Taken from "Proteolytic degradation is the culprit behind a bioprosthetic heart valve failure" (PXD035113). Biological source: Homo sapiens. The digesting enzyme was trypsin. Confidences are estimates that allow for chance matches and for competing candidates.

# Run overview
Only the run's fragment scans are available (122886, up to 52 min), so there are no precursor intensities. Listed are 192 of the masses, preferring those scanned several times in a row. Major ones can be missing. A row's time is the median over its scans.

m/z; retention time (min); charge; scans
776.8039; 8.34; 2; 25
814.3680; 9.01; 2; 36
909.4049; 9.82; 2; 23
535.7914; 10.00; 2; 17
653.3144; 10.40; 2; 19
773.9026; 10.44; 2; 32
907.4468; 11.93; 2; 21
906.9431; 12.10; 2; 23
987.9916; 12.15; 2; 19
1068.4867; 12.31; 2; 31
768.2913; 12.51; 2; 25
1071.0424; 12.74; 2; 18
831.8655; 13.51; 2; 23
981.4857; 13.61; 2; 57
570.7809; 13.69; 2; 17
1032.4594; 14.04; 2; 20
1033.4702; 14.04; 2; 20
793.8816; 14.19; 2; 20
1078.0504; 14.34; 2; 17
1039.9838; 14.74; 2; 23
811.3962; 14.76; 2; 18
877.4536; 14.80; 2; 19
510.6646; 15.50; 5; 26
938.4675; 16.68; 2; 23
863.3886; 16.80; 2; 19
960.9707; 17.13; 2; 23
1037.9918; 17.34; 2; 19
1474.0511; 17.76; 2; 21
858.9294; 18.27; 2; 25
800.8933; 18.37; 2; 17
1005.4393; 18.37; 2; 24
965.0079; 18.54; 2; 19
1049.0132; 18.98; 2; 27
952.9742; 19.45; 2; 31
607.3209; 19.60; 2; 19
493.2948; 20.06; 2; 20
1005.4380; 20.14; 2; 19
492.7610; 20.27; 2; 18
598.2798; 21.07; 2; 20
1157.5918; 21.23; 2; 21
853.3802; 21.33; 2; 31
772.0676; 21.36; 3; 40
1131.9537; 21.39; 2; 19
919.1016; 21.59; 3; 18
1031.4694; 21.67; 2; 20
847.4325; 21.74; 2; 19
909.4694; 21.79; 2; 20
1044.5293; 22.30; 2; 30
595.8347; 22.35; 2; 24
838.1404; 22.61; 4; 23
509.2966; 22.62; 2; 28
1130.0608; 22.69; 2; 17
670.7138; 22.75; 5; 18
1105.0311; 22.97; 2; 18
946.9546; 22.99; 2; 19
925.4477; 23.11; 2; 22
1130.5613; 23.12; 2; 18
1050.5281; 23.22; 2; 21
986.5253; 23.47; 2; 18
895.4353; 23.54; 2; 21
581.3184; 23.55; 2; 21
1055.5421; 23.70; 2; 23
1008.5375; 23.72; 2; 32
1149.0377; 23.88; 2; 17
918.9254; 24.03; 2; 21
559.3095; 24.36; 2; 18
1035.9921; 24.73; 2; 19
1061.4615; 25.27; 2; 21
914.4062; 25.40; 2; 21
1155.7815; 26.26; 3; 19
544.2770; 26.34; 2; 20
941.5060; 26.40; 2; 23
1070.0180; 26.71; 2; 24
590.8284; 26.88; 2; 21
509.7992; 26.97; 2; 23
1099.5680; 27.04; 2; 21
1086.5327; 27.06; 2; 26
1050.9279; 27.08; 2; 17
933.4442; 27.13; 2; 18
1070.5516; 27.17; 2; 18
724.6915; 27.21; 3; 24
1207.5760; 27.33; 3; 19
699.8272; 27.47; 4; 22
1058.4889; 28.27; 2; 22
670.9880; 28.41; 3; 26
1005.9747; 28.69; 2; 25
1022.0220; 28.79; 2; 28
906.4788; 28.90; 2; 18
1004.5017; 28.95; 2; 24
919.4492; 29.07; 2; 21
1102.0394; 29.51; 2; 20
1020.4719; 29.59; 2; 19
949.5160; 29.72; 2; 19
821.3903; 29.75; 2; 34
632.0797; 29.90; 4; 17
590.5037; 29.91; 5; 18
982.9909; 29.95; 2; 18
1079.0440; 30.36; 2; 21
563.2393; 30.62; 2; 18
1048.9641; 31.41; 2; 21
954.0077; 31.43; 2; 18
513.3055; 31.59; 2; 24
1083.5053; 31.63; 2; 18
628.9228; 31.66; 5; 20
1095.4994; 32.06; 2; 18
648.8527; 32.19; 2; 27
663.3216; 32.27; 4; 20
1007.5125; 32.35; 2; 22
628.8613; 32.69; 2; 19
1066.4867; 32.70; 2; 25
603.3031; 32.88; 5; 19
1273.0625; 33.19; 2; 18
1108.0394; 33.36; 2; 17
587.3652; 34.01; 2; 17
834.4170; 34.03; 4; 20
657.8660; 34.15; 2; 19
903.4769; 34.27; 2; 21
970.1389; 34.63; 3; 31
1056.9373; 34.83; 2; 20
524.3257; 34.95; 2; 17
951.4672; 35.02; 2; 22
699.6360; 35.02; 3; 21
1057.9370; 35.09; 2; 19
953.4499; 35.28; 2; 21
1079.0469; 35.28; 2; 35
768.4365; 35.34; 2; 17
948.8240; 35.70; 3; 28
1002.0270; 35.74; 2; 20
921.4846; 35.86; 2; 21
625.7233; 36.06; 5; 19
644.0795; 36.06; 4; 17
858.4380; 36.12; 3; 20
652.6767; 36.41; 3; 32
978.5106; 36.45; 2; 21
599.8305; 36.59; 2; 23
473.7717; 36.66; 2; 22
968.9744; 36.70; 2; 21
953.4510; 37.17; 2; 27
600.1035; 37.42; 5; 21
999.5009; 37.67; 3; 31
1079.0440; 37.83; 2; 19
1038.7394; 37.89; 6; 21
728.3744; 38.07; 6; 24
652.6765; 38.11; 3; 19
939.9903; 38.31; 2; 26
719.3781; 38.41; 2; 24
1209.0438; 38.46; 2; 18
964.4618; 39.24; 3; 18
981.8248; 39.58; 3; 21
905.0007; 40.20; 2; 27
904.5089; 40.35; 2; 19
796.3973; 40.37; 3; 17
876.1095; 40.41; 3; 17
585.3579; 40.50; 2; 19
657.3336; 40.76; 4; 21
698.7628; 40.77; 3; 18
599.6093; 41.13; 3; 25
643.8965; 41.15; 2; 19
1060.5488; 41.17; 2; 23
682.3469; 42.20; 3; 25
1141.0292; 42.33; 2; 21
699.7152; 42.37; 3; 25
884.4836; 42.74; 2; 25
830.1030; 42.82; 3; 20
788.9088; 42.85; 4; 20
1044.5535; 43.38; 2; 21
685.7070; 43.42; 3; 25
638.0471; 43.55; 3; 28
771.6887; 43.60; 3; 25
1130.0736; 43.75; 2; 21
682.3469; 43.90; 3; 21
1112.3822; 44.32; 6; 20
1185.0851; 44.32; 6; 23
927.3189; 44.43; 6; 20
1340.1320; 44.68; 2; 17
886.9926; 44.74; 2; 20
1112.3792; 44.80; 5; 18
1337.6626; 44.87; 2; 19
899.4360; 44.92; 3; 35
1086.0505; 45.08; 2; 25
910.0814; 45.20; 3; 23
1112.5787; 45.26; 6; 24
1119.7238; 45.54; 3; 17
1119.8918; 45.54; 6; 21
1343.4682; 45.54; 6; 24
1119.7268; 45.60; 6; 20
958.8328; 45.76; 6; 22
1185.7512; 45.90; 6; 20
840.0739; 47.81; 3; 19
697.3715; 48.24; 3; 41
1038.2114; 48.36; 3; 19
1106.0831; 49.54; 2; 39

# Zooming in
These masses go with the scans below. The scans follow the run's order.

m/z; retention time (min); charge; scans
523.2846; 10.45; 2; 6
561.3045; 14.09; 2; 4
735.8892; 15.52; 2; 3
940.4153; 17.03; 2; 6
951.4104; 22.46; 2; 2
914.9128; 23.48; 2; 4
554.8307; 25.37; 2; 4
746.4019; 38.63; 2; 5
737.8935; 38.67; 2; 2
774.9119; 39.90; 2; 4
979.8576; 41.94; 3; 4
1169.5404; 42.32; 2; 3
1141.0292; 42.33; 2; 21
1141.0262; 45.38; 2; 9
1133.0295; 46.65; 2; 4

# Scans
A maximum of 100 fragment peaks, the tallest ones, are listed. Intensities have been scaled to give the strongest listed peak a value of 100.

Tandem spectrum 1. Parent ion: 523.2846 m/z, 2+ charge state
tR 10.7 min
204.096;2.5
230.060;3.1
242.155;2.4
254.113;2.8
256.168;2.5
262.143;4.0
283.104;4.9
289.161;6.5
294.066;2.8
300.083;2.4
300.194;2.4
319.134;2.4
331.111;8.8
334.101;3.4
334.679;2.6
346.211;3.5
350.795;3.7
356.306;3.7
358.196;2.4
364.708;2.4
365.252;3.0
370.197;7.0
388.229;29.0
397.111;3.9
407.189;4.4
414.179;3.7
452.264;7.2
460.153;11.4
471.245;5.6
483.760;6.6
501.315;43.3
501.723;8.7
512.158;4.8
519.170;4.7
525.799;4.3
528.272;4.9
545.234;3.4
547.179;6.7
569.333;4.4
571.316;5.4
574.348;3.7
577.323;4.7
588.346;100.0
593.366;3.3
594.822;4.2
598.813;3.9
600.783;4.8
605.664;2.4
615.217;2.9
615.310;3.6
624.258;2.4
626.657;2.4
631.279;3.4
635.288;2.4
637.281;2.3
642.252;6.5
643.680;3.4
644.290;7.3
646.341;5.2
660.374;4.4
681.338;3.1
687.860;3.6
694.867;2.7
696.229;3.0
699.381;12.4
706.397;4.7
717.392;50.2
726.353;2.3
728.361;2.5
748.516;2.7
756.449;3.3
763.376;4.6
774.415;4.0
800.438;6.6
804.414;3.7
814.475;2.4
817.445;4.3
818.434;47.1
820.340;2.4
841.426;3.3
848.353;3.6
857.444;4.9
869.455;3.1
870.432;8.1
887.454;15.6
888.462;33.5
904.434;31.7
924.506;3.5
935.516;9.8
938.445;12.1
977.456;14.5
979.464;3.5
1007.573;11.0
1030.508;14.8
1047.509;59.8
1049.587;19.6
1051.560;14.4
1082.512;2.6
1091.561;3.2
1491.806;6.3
Best candidate: LQSESLVNR 99%
Peak annotations:
| m/z | ion |
|---|---|
| 588.346 | y5 |
| 717.392 | y6 |
| 501.315 | y4 |
| 388.229 | y3 |
| 699.381 | y6-H2O |
| 289.161 | y2 |
| 571.316 | y5-NH3 |
| 804.414 | y7 |
| 300.194 | internal SLV |

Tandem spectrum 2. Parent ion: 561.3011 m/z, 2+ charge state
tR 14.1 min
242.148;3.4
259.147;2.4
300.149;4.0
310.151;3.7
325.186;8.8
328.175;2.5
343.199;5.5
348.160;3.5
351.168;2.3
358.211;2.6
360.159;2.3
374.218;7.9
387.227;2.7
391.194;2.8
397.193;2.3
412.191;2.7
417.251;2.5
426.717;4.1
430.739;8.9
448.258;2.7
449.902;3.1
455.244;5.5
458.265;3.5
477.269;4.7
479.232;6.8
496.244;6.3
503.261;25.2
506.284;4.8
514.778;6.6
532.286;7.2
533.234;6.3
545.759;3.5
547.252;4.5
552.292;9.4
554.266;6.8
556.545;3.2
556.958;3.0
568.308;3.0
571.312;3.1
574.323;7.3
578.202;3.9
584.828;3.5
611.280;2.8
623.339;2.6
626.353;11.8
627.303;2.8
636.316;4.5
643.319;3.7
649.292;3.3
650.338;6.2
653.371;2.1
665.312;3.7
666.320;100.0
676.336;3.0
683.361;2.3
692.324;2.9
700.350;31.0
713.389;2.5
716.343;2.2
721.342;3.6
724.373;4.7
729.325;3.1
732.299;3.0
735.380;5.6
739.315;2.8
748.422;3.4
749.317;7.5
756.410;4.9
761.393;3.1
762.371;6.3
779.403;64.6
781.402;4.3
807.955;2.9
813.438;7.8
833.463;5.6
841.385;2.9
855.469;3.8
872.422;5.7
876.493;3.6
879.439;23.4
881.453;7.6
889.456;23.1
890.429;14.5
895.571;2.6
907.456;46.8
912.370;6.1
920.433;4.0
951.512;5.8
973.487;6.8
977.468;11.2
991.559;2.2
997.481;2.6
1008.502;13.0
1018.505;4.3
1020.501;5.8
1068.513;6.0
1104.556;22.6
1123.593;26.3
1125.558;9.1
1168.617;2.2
Best candidate: LTQLYEQAR 99%
Peak annotations:
| m/z | ion |
|---|---|
| 666.320 | y5 |
| 779.403 | y6 |
| 907.456 | y7 |
| 503.261 | y4 |
| 889.456 | y7-H2O |
| 890.429 | y7-NH3 |
| 1008.502 | y8 |
| 552.292 | precursor-H2O++ |
| 325.186 | b3-H2O |
| 374.218 | y3 |
| 762.371 | y6-NH3 |
| 496.244 | y8-NH3++ |
| 343.199 | b3 |
| 242.148 | internal QL |
| 649.292 | y5-NH3 |
| 761.393 | y6-H2O |

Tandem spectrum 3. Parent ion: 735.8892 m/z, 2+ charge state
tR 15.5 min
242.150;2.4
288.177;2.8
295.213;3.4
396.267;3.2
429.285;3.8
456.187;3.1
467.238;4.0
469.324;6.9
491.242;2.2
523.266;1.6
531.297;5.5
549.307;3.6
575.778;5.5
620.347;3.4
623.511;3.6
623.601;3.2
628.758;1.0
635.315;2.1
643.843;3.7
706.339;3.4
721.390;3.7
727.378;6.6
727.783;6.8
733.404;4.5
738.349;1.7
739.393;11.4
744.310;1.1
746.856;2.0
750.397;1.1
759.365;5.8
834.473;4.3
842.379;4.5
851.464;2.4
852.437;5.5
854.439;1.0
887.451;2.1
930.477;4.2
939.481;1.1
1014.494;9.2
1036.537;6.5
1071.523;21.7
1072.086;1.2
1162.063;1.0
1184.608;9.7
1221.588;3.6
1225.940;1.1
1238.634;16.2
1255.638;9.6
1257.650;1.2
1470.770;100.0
Best candidate: SKAIGYLNTGYQR 99%
Peak annotations:
| m/z | ion |
|---|---|
| 1470.770 | precursor |
| 1071.523 | y9 |
| 1238.634 | y11-NH3 |
| 1184.608 | y10 |
| 1255.638 | y11 |
| 1014.494 | y8 |
| 727.378 | precursor-NH3++ |
| 620.347 | b6 |
| 242.150 | internal AIG |
| 738.349 | y6 |
| 523.266 | y4 |

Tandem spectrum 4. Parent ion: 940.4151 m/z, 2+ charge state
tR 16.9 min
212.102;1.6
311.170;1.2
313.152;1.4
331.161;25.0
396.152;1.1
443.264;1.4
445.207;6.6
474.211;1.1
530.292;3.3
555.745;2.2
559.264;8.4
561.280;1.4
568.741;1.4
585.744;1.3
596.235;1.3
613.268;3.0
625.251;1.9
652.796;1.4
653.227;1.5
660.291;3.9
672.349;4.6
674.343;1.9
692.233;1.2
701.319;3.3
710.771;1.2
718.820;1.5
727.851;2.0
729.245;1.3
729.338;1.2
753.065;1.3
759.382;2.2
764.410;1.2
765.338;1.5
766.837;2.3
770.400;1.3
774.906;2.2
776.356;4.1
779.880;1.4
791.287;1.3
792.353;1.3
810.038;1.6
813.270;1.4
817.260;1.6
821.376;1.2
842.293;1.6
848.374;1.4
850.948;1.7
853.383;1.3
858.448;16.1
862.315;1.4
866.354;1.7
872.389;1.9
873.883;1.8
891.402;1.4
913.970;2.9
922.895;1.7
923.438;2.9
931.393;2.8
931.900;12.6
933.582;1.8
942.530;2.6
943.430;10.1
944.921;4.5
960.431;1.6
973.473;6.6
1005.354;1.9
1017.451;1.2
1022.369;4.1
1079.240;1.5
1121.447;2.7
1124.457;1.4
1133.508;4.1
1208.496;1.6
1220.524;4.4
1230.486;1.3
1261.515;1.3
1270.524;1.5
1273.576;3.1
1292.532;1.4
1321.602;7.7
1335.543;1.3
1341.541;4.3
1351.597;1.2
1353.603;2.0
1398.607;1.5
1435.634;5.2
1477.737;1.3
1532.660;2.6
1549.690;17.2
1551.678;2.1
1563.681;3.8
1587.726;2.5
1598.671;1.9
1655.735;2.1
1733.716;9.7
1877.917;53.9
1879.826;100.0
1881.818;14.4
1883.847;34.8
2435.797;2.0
Best candidate: C[Carbamidomethyl]REILSVDC[Carbamidomethyl]STNNPSQ 99%
Peak annotations:
| m/z | ion |
|---|---|
| 1879.826 | precursor |
| 331.161 | y3 |
| 1549.690 | b13 |
| 858.448 | b7 |
| 931.900 | precursor-NH3++ |
| 559.264 | b4 |
| 1321.602 | b11 |
| 973.473 | b8 |
| 445.207 | y4 |
| 1435.634 | b12 |
| 672.349 | b5 |
| 1220.524 | b10 |
| 1022.369 | y9 |
| 1133.508 | b9 |
| 660.291 | y6 |
| 1563.681 | y14 |
| 1121.447 | y10 |
| 1532.660 | b13-NH3 |
| 766.837 | b13-NH3++ |
| 759.382 | b6 |
| 1005.354 | y9-NH3 |
| 1208.496 | y11 |
| 313.152 | y3-H2O |
| 652.796 | b11-NH3++ |

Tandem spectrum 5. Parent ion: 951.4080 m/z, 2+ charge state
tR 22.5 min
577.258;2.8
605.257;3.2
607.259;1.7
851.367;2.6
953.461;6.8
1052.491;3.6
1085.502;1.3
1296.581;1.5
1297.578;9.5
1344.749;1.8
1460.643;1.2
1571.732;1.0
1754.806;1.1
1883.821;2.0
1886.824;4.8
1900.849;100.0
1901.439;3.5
Best candidate: TPENYPN[Deamidated]AGLTMNYC[Carbamidomethyl]R 50%; else TPENYPNAGLTMN[Deamidated]YC[Carbamidomethyl]R 5%
Positional isomers that this scan does not fully resolve.
Peak annotations (best match):
| m/z | ion |
|---|---|
| 1297.578 | y11 |
| 605.257 | b5 |
| 577.258 | a5 |
| 1085.502 | y9 |
| 1460.643 | y12 |

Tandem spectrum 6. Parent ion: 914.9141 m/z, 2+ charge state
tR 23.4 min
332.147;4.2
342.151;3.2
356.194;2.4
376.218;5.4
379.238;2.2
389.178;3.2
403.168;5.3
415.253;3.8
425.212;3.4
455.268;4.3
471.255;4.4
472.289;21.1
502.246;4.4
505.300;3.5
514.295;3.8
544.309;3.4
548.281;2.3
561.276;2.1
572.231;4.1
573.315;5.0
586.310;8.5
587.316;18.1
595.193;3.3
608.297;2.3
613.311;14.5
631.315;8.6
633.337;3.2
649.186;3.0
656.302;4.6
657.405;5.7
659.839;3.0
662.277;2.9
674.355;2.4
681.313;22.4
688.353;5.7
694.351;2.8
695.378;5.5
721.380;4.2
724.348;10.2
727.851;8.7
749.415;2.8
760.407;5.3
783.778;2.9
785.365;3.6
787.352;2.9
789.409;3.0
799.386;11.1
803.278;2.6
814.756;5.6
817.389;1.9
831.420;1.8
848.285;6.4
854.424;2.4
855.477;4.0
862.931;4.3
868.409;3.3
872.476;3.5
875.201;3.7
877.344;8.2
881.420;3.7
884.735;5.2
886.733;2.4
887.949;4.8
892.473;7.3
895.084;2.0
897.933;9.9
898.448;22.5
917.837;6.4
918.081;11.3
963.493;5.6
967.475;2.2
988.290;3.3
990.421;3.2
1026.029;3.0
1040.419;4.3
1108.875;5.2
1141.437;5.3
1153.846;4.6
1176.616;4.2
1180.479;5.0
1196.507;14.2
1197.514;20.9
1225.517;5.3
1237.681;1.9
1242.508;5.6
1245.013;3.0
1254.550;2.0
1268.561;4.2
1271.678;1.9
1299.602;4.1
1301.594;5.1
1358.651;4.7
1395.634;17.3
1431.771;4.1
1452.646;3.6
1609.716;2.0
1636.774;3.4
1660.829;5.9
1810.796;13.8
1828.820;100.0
Best candidate: SSTTGPWC[Carbamidomethyl]YTTDPTVR 90%
Peak annotations:
| m/z | ion |
|---|---|
| 1828.820 | precursor |
| 472.289 | y4 |
| 587.316 | y5 |
| 1395.634 | y11 |
| 877.344 | b8 |
| 688.353 | y6 |
| 1242.508 | b11 |
| 455.268 | y4-NH3 |
| 1040.419 | b9 |
| 1452.646 | y12 |
| 1636.774 | y14-H2O |
| 789.409 | y7 |

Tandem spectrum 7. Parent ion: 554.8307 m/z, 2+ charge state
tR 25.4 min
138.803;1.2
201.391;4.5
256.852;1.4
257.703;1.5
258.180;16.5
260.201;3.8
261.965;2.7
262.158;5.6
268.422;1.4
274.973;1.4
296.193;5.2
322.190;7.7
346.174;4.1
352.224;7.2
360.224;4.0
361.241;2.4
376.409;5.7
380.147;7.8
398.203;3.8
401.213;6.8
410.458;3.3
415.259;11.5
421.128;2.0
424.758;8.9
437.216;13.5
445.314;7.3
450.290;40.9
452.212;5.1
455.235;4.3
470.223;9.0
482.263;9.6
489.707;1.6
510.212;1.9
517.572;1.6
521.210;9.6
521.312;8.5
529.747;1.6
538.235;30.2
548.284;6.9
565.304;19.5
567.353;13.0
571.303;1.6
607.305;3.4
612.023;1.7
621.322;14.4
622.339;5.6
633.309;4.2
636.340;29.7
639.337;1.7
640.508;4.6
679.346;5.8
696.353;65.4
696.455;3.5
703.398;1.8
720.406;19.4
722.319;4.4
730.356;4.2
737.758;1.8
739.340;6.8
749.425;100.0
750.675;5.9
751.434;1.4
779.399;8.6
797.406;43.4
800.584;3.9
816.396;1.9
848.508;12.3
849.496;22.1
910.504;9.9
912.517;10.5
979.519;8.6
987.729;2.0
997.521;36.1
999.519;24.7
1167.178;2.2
Best candidate: FIVIADFRK 90%
Peak annotations:
| m/z | ion |
|---|---|
| 749.425 | y6 |
| 450.290 | y3 |
| 636.340 | y5 |
| 565.304 | y4 |
| 848.508 | y7 |
| 424.758 | y7++ |
| 548.284 | y4-NH3 |
| 360.224 | b3 |

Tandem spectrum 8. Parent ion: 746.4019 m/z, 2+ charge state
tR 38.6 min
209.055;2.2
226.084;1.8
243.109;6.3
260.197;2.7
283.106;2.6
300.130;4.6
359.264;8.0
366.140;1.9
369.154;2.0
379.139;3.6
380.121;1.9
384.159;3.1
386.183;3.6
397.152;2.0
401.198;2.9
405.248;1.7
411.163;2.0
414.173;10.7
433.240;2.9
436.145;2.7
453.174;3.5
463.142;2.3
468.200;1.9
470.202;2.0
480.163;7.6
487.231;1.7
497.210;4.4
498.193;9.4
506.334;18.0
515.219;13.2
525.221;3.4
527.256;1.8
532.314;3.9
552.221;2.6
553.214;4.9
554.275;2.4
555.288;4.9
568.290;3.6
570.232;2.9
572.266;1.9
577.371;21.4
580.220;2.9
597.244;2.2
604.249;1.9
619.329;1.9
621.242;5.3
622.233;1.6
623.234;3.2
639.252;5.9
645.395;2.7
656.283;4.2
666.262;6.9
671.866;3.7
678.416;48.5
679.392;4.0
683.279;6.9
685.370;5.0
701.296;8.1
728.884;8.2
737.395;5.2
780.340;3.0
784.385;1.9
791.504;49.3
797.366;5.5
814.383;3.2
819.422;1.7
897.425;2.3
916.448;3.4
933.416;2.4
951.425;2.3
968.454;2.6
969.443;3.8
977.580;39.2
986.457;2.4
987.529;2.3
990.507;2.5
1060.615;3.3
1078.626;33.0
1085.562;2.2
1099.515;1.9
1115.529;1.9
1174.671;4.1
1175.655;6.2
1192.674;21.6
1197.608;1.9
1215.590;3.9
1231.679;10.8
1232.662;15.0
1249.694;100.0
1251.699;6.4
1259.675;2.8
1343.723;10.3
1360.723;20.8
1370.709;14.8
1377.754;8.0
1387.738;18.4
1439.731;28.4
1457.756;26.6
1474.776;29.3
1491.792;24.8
Best candidate: NQGNTWLTAFVLK 99%
Peak annotations:
| m/z | ion |
|---|---|
| 1249.694 | y11 |
| 791.504 | y7 |
| 678.416 | y6 |
| 977.580 | y8 |
| 1078.626 | y9 |
| 1491.792 | precursor |
| 1192.674 | y10 |
| 577.371 | y5 |
| 1360.723 | y12-NH3 |
| 506.334 | y4 |
| 1232.662 | y11-NH3 |
| 515.219 | b5 |
| 1231.679 | y11-H2O |
| 414.173 | b4 |
| 498.193 | b5-NH3 |
| 701.296 | b6 |
| 1377.754 | y12 |
| 359.264 | y3 |
| 243.109 | b2 |
| 1175.655 | y10-NH3 |
| 797.366 | b7-NH3 |
| 737.395 | precursor-H2O++ |
| 300.130 | b3 |
| 497.210 | b5-H2O |
| 1174.671 | y10-H2O |
| 1215.590 | b11-NH3 |
| 969.443 | b9-NH3 |
| 1060.615 | y9-H2O |
| 814.383 | b7 |
| 260.197 | y2 |
| 968.454 | b9-H2O |
| 283.106 | b3-NH3 |
| 897.425 | b8-H2O |
| 1115.529 | b10-H2O |
| 226.084 | b2-NH3 |

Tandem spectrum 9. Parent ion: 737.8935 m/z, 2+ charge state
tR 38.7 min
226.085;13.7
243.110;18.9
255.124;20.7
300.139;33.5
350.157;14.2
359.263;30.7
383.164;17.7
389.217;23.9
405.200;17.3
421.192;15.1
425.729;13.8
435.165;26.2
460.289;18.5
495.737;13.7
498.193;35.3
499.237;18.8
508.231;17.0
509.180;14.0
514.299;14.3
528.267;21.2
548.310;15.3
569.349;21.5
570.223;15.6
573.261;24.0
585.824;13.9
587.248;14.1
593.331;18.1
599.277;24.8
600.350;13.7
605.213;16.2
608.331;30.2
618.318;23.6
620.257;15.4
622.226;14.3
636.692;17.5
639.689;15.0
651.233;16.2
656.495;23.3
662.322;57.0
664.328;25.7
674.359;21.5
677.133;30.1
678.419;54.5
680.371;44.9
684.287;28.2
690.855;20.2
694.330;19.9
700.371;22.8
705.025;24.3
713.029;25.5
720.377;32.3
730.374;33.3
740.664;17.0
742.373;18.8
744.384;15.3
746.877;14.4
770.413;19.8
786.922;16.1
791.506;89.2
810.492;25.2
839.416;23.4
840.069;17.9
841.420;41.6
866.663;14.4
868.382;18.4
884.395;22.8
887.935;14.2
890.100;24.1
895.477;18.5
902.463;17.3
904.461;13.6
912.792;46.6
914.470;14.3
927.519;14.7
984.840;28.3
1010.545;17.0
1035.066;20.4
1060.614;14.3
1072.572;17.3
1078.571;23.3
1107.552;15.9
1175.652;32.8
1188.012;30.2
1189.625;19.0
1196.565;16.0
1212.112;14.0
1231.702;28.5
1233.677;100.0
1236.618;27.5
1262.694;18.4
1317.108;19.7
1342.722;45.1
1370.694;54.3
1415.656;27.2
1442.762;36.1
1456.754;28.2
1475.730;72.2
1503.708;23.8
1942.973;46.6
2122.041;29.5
Best candidate: NQGN[Ammonia-loss]TWLTAFVLK 35%
Peak annotations:
| m/z | ion |
|---|---|
| 791.506 | y7 |
| 678.419 | y6 |
| 1342.722 | y12-H2O |
| 498.193 | b5 |
| 1175.652 | y10 |
| 359.263 | y3 |
| 608.331 | y11-NH3++ |
| 684.287 | b6 |
| 243.110 | b2 |
| 1060.614 | y9-H2O |
| 226.085 | b2-NH3 |

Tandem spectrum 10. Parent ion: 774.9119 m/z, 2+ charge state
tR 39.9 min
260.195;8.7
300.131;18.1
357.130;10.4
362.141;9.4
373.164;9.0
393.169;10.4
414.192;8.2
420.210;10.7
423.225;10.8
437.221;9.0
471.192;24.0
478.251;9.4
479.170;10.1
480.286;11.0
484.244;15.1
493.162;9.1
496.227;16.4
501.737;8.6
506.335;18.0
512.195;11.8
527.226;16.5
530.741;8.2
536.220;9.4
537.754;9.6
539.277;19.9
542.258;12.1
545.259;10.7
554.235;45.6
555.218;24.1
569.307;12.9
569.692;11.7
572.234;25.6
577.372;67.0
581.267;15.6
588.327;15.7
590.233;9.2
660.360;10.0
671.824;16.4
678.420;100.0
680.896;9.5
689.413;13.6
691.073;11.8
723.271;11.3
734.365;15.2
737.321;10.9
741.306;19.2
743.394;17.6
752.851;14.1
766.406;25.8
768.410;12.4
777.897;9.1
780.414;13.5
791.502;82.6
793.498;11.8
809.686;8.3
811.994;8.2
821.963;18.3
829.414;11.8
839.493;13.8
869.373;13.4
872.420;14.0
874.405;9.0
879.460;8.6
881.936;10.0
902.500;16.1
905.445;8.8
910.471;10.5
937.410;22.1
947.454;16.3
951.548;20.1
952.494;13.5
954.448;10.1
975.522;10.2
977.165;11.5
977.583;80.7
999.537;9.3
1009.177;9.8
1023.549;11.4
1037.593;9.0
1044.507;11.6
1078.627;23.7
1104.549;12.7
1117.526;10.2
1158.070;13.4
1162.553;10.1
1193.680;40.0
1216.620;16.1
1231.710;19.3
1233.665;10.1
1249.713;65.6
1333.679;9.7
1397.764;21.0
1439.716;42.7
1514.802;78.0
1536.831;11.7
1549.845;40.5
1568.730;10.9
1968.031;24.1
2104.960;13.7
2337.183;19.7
Relative to scan 8, the neutral mass is about 57.02 Da heavier. The peaks in common include scan 8's y2, y4, y5, y6, y7, y8 and y9. Moved by the same mass: that scan's b2 to 300.131, b4 to 471.192.
Best candidate: [Carbamidomethyl]-NQGNTWLTAFVLK 70%
Peak annotations:
| m/z | ion |
|---|---|
| 678.420 | y6 |
| 791.502 | y7 |
| 977.583 | y8 |
| 577.372 | y5 |
| 554.235 | b5-H2O |
| 766.406 | precursor-NH3++ |
| 555.218 | b5-NH3 |
| 471.192 | b4 |
| 1078.627 | y9 |
| 300.131 | b2 |
| 506.335 | y4 |
| 588.327 | y10-NH3++ |
| 480.286 | y8-H2O++ |
| 954.448 | b8-H2O |
| 260.195 | y2 |

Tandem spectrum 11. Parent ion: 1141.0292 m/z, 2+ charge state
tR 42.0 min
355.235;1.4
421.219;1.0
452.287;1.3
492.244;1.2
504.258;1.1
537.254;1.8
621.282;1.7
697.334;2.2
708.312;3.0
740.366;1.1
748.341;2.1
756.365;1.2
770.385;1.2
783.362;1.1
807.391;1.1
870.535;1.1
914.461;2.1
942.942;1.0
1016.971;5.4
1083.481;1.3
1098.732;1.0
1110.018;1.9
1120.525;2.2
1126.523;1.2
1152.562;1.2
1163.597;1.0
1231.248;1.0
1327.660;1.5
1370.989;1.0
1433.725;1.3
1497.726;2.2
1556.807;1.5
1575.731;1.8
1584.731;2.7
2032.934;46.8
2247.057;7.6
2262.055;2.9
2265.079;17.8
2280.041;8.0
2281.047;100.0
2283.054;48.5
Best candidate: TFPGFFSPM[Oxidation]LGEFVSETESR 90%
Peak annotations:
| m/z | ion |
|---|---|
| 2281.047 | precursor |
| 2032.934 | y18 |
| 1016.971 | y18++ |
| 708.312 | y6 |
| 1584.731 | y14 |
| 697.334 | b6 |
| 621.282 | y5 |
| 1083.481 | y9 |
| 492.244 | y4 |
| 807.391 | y7 |

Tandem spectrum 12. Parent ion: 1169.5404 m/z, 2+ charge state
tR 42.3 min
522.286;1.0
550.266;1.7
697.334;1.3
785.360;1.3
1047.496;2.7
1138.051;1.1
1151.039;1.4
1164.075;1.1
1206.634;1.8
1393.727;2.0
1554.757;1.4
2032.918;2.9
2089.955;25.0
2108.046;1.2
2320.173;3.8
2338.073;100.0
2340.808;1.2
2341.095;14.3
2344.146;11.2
Best candidate: TFPGFFSPM[Oxidation]LGE[Carbamidomethyl]FVSETESR 10%; else TFPGFFSPM[Oxidation]LGEFVSE[Carbamidomethyl]TESR 10%; else TFPGFFSPM[Oxidation]LGEFVSETE[Carbamidomethyl]SR 10%
Positional isomers that this scan does not fully resolve.
Peak annotations (best match):
| m/z | ion |
|---|---|
| 2338.073 | precursor |
| 2089.955 | y18 |
| 550.266 | b5 |
| 697.334 | b6 |

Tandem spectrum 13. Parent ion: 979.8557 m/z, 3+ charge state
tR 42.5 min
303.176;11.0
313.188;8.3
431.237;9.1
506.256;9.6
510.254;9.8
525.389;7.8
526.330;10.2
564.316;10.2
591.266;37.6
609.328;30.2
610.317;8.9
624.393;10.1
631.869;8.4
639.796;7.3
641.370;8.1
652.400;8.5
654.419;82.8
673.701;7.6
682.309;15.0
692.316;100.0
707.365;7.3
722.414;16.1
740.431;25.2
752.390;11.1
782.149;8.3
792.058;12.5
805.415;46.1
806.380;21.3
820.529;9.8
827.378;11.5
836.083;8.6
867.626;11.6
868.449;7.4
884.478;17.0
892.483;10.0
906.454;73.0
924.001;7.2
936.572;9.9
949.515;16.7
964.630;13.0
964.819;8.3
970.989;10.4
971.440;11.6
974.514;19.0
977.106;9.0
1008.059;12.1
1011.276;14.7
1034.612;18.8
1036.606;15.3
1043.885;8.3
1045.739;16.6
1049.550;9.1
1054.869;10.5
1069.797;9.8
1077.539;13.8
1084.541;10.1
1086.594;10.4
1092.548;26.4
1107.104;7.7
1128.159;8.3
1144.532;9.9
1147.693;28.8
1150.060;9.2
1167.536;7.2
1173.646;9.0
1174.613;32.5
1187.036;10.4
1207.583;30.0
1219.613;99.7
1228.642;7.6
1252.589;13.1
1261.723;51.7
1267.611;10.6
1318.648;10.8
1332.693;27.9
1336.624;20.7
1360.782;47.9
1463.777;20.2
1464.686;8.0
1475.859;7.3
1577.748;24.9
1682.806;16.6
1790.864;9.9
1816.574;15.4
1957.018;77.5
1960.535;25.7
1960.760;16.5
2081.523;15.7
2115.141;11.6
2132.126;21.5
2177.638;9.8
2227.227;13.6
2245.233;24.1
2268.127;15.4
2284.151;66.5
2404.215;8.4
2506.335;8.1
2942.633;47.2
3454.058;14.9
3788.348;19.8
Best candidate: AVLKLEPPWINVLQEDSVTLTC[Carbamidomethyl]QGAR 99%
Peak annotations:
| m/z | ion |
|---|---|
| 692.316 | y6 |
| 654.419 | b6 |
| 906.454 | y8 |
| 2284.151 | y20 |
| 1261.723 | b11 |
| 1360.782 | b12 |
| 591.266 | y5 |
| 1207.583 | y11 |
| 1147.693 | b10 |
| 1092.548 | y10 |
| 1577.748 | y14 |
| 1336.624 | y12 |
| 1034.612 | b9 |
| 1008.059 | b18-NH3++ |
| 2115.141 | b19-H2O |
| 303.176 | y3 |
| 1790.864 | y16 |
| 431.237 | y4 |
| 1464.686 | y13 |

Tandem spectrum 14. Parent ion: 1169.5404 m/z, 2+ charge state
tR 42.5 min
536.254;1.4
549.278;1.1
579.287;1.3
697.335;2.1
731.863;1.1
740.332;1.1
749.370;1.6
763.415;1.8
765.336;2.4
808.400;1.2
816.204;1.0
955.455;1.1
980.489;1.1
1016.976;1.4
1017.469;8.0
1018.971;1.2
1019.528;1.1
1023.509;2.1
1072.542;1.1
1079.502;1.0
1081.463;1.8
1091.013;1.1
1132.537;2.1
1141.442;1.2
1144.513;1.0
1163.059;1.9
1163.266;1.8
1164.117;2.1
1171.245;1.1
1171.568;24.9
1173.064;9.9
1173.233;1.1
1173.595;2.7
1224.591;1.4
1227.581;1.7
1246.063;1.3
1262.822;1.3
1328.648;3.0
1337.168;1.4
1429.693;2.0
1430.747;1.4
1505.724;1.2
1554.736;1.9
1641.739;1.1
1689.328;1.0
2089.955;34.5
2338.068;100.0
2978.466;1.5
Best candidate: TFPGFFSPM[Oxidation]LGEFVSE[Carbamidomethyl]TESR 20%; else TFPGFFSPM[Oxidation]LGEFVSETE[Carbamidomethyl]SR 20%
Positional isomers that this scan does not fully resolve.
Peak annotations (best match):
| m/z | ion |
|---|---|
| 2338.068 | precursor |
| 2089.955 | y18 |
| 765.336 | y6 |
| 697.335 | b6 |
| 1554.736 | y13 |
| 1641.739 | y14 |

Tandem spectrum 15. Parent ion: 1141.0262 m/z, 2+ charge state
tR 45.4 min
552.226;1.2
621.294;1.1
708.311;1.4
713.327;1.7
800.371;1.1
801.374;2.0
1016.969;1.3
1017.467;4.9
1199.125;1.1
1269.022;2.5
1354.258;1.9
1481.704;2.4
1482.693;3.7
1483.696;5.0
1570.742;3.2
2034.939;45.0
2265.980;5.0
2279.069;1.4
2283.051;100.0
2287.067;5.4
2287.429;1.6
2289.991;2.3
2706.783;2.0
Best candidate: TFP[Oxidation]GFFSPMLGEFVSETESR 35%
Peak annotations:
| m/z | ion |
|---|---|
| 1481.704 | y13 |
| 713.327 | b6 |
| 708.311 | y6 |
| 1016.969 | y18++ |
| 621.294 | y5 |
| 800.371 | b7 |

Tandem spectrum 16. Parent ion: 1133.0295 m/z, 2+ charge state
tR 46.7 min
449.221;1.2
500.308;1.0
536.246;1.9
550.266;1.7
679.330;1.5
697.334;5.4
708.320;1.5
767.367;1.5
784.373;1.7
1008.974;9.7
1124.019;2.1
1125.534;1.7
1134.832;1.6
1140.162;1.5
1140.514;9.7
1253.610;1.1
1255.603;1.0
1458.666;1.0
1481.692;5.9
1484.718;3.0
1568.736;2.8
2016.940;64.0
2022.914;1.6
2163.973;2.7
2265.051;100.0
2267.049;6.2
Relative to scan 11, the neutral mass is about 16.00 Da lighter. Recurring here: scan 11's b6 and y6. Moved by the same mass, divided by the ion's charge: scan 11's y14 to 1568.736, y18 to 2016.940, y18++ to 1008.974.
Best candidate: TFPGFFSPMLGEFVSETESR 90%
Peak annotations:
| m/z | ion |
|---|---|
| 2265.051 | precursor |
| 2016.940 | y18 |
| 1008.974 | y18++ |
| 1140.514 | y10 |
| 1481.692 | y13 |
| 697.334 | b6 |
| 1568.736 | y14 |
| 2163.973 | y19 |
| 1124.019 | precursor-H2O++ |
| 784.373 | b7 |
| 1125.534 | b10 |
| 550.266 | b5 |
| 708.320 | y6 |
| 679.330 | b6-H2O |
| 449.221 | internal FPGF |
| 1253.610 | y11 |
| 1458.666 | b13 |

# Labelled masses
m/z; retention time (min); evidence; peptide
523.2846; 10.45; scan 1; LQSESLVNR
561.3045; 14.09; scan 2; LTQLYEQAR
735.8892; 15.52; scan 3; SKAIGYLNTGYQR
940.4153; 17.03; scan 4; C[Carbamidomethyl]REILSVDC[Carbamidomethyl]STNNPSQ
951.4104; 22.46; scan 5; TPENYPN[Deamidated]AGLTMNYC[Carbamidomethyl]R (uncertain)
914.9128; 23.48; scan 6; SSTTGPWC[Carbamidomethyl]YTTDPTVR
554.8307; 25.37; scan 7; FIVIADFRK
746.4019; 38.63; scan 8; NQGNTWLTAFVLK
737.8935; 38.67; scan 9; NQGN[Ammonia-loss]TWLTAFVLK (only a guess)
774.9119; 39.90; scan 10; [Carbamidomethyl]-NQGNTWLTAFVLK (uncertain)
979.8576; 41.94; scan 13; AVLKLEPPWINVLQEDSVTLTC[Carbamidomethyl]QGAR
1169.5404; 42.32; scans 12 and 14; TFPGFFSPM[Oxidation]LGEFVSE[Carbamidomethyl]TESR (only a guess)
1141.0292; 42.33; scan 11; TFPGFFSPM[Oxidation]LGEFVSETESR
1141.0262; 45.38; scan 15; TFP[Oxidation]GFFSPMLGEFVSETESR (only a guess)
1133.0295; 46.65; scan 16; TFPGFFSPMLGEFVSETESR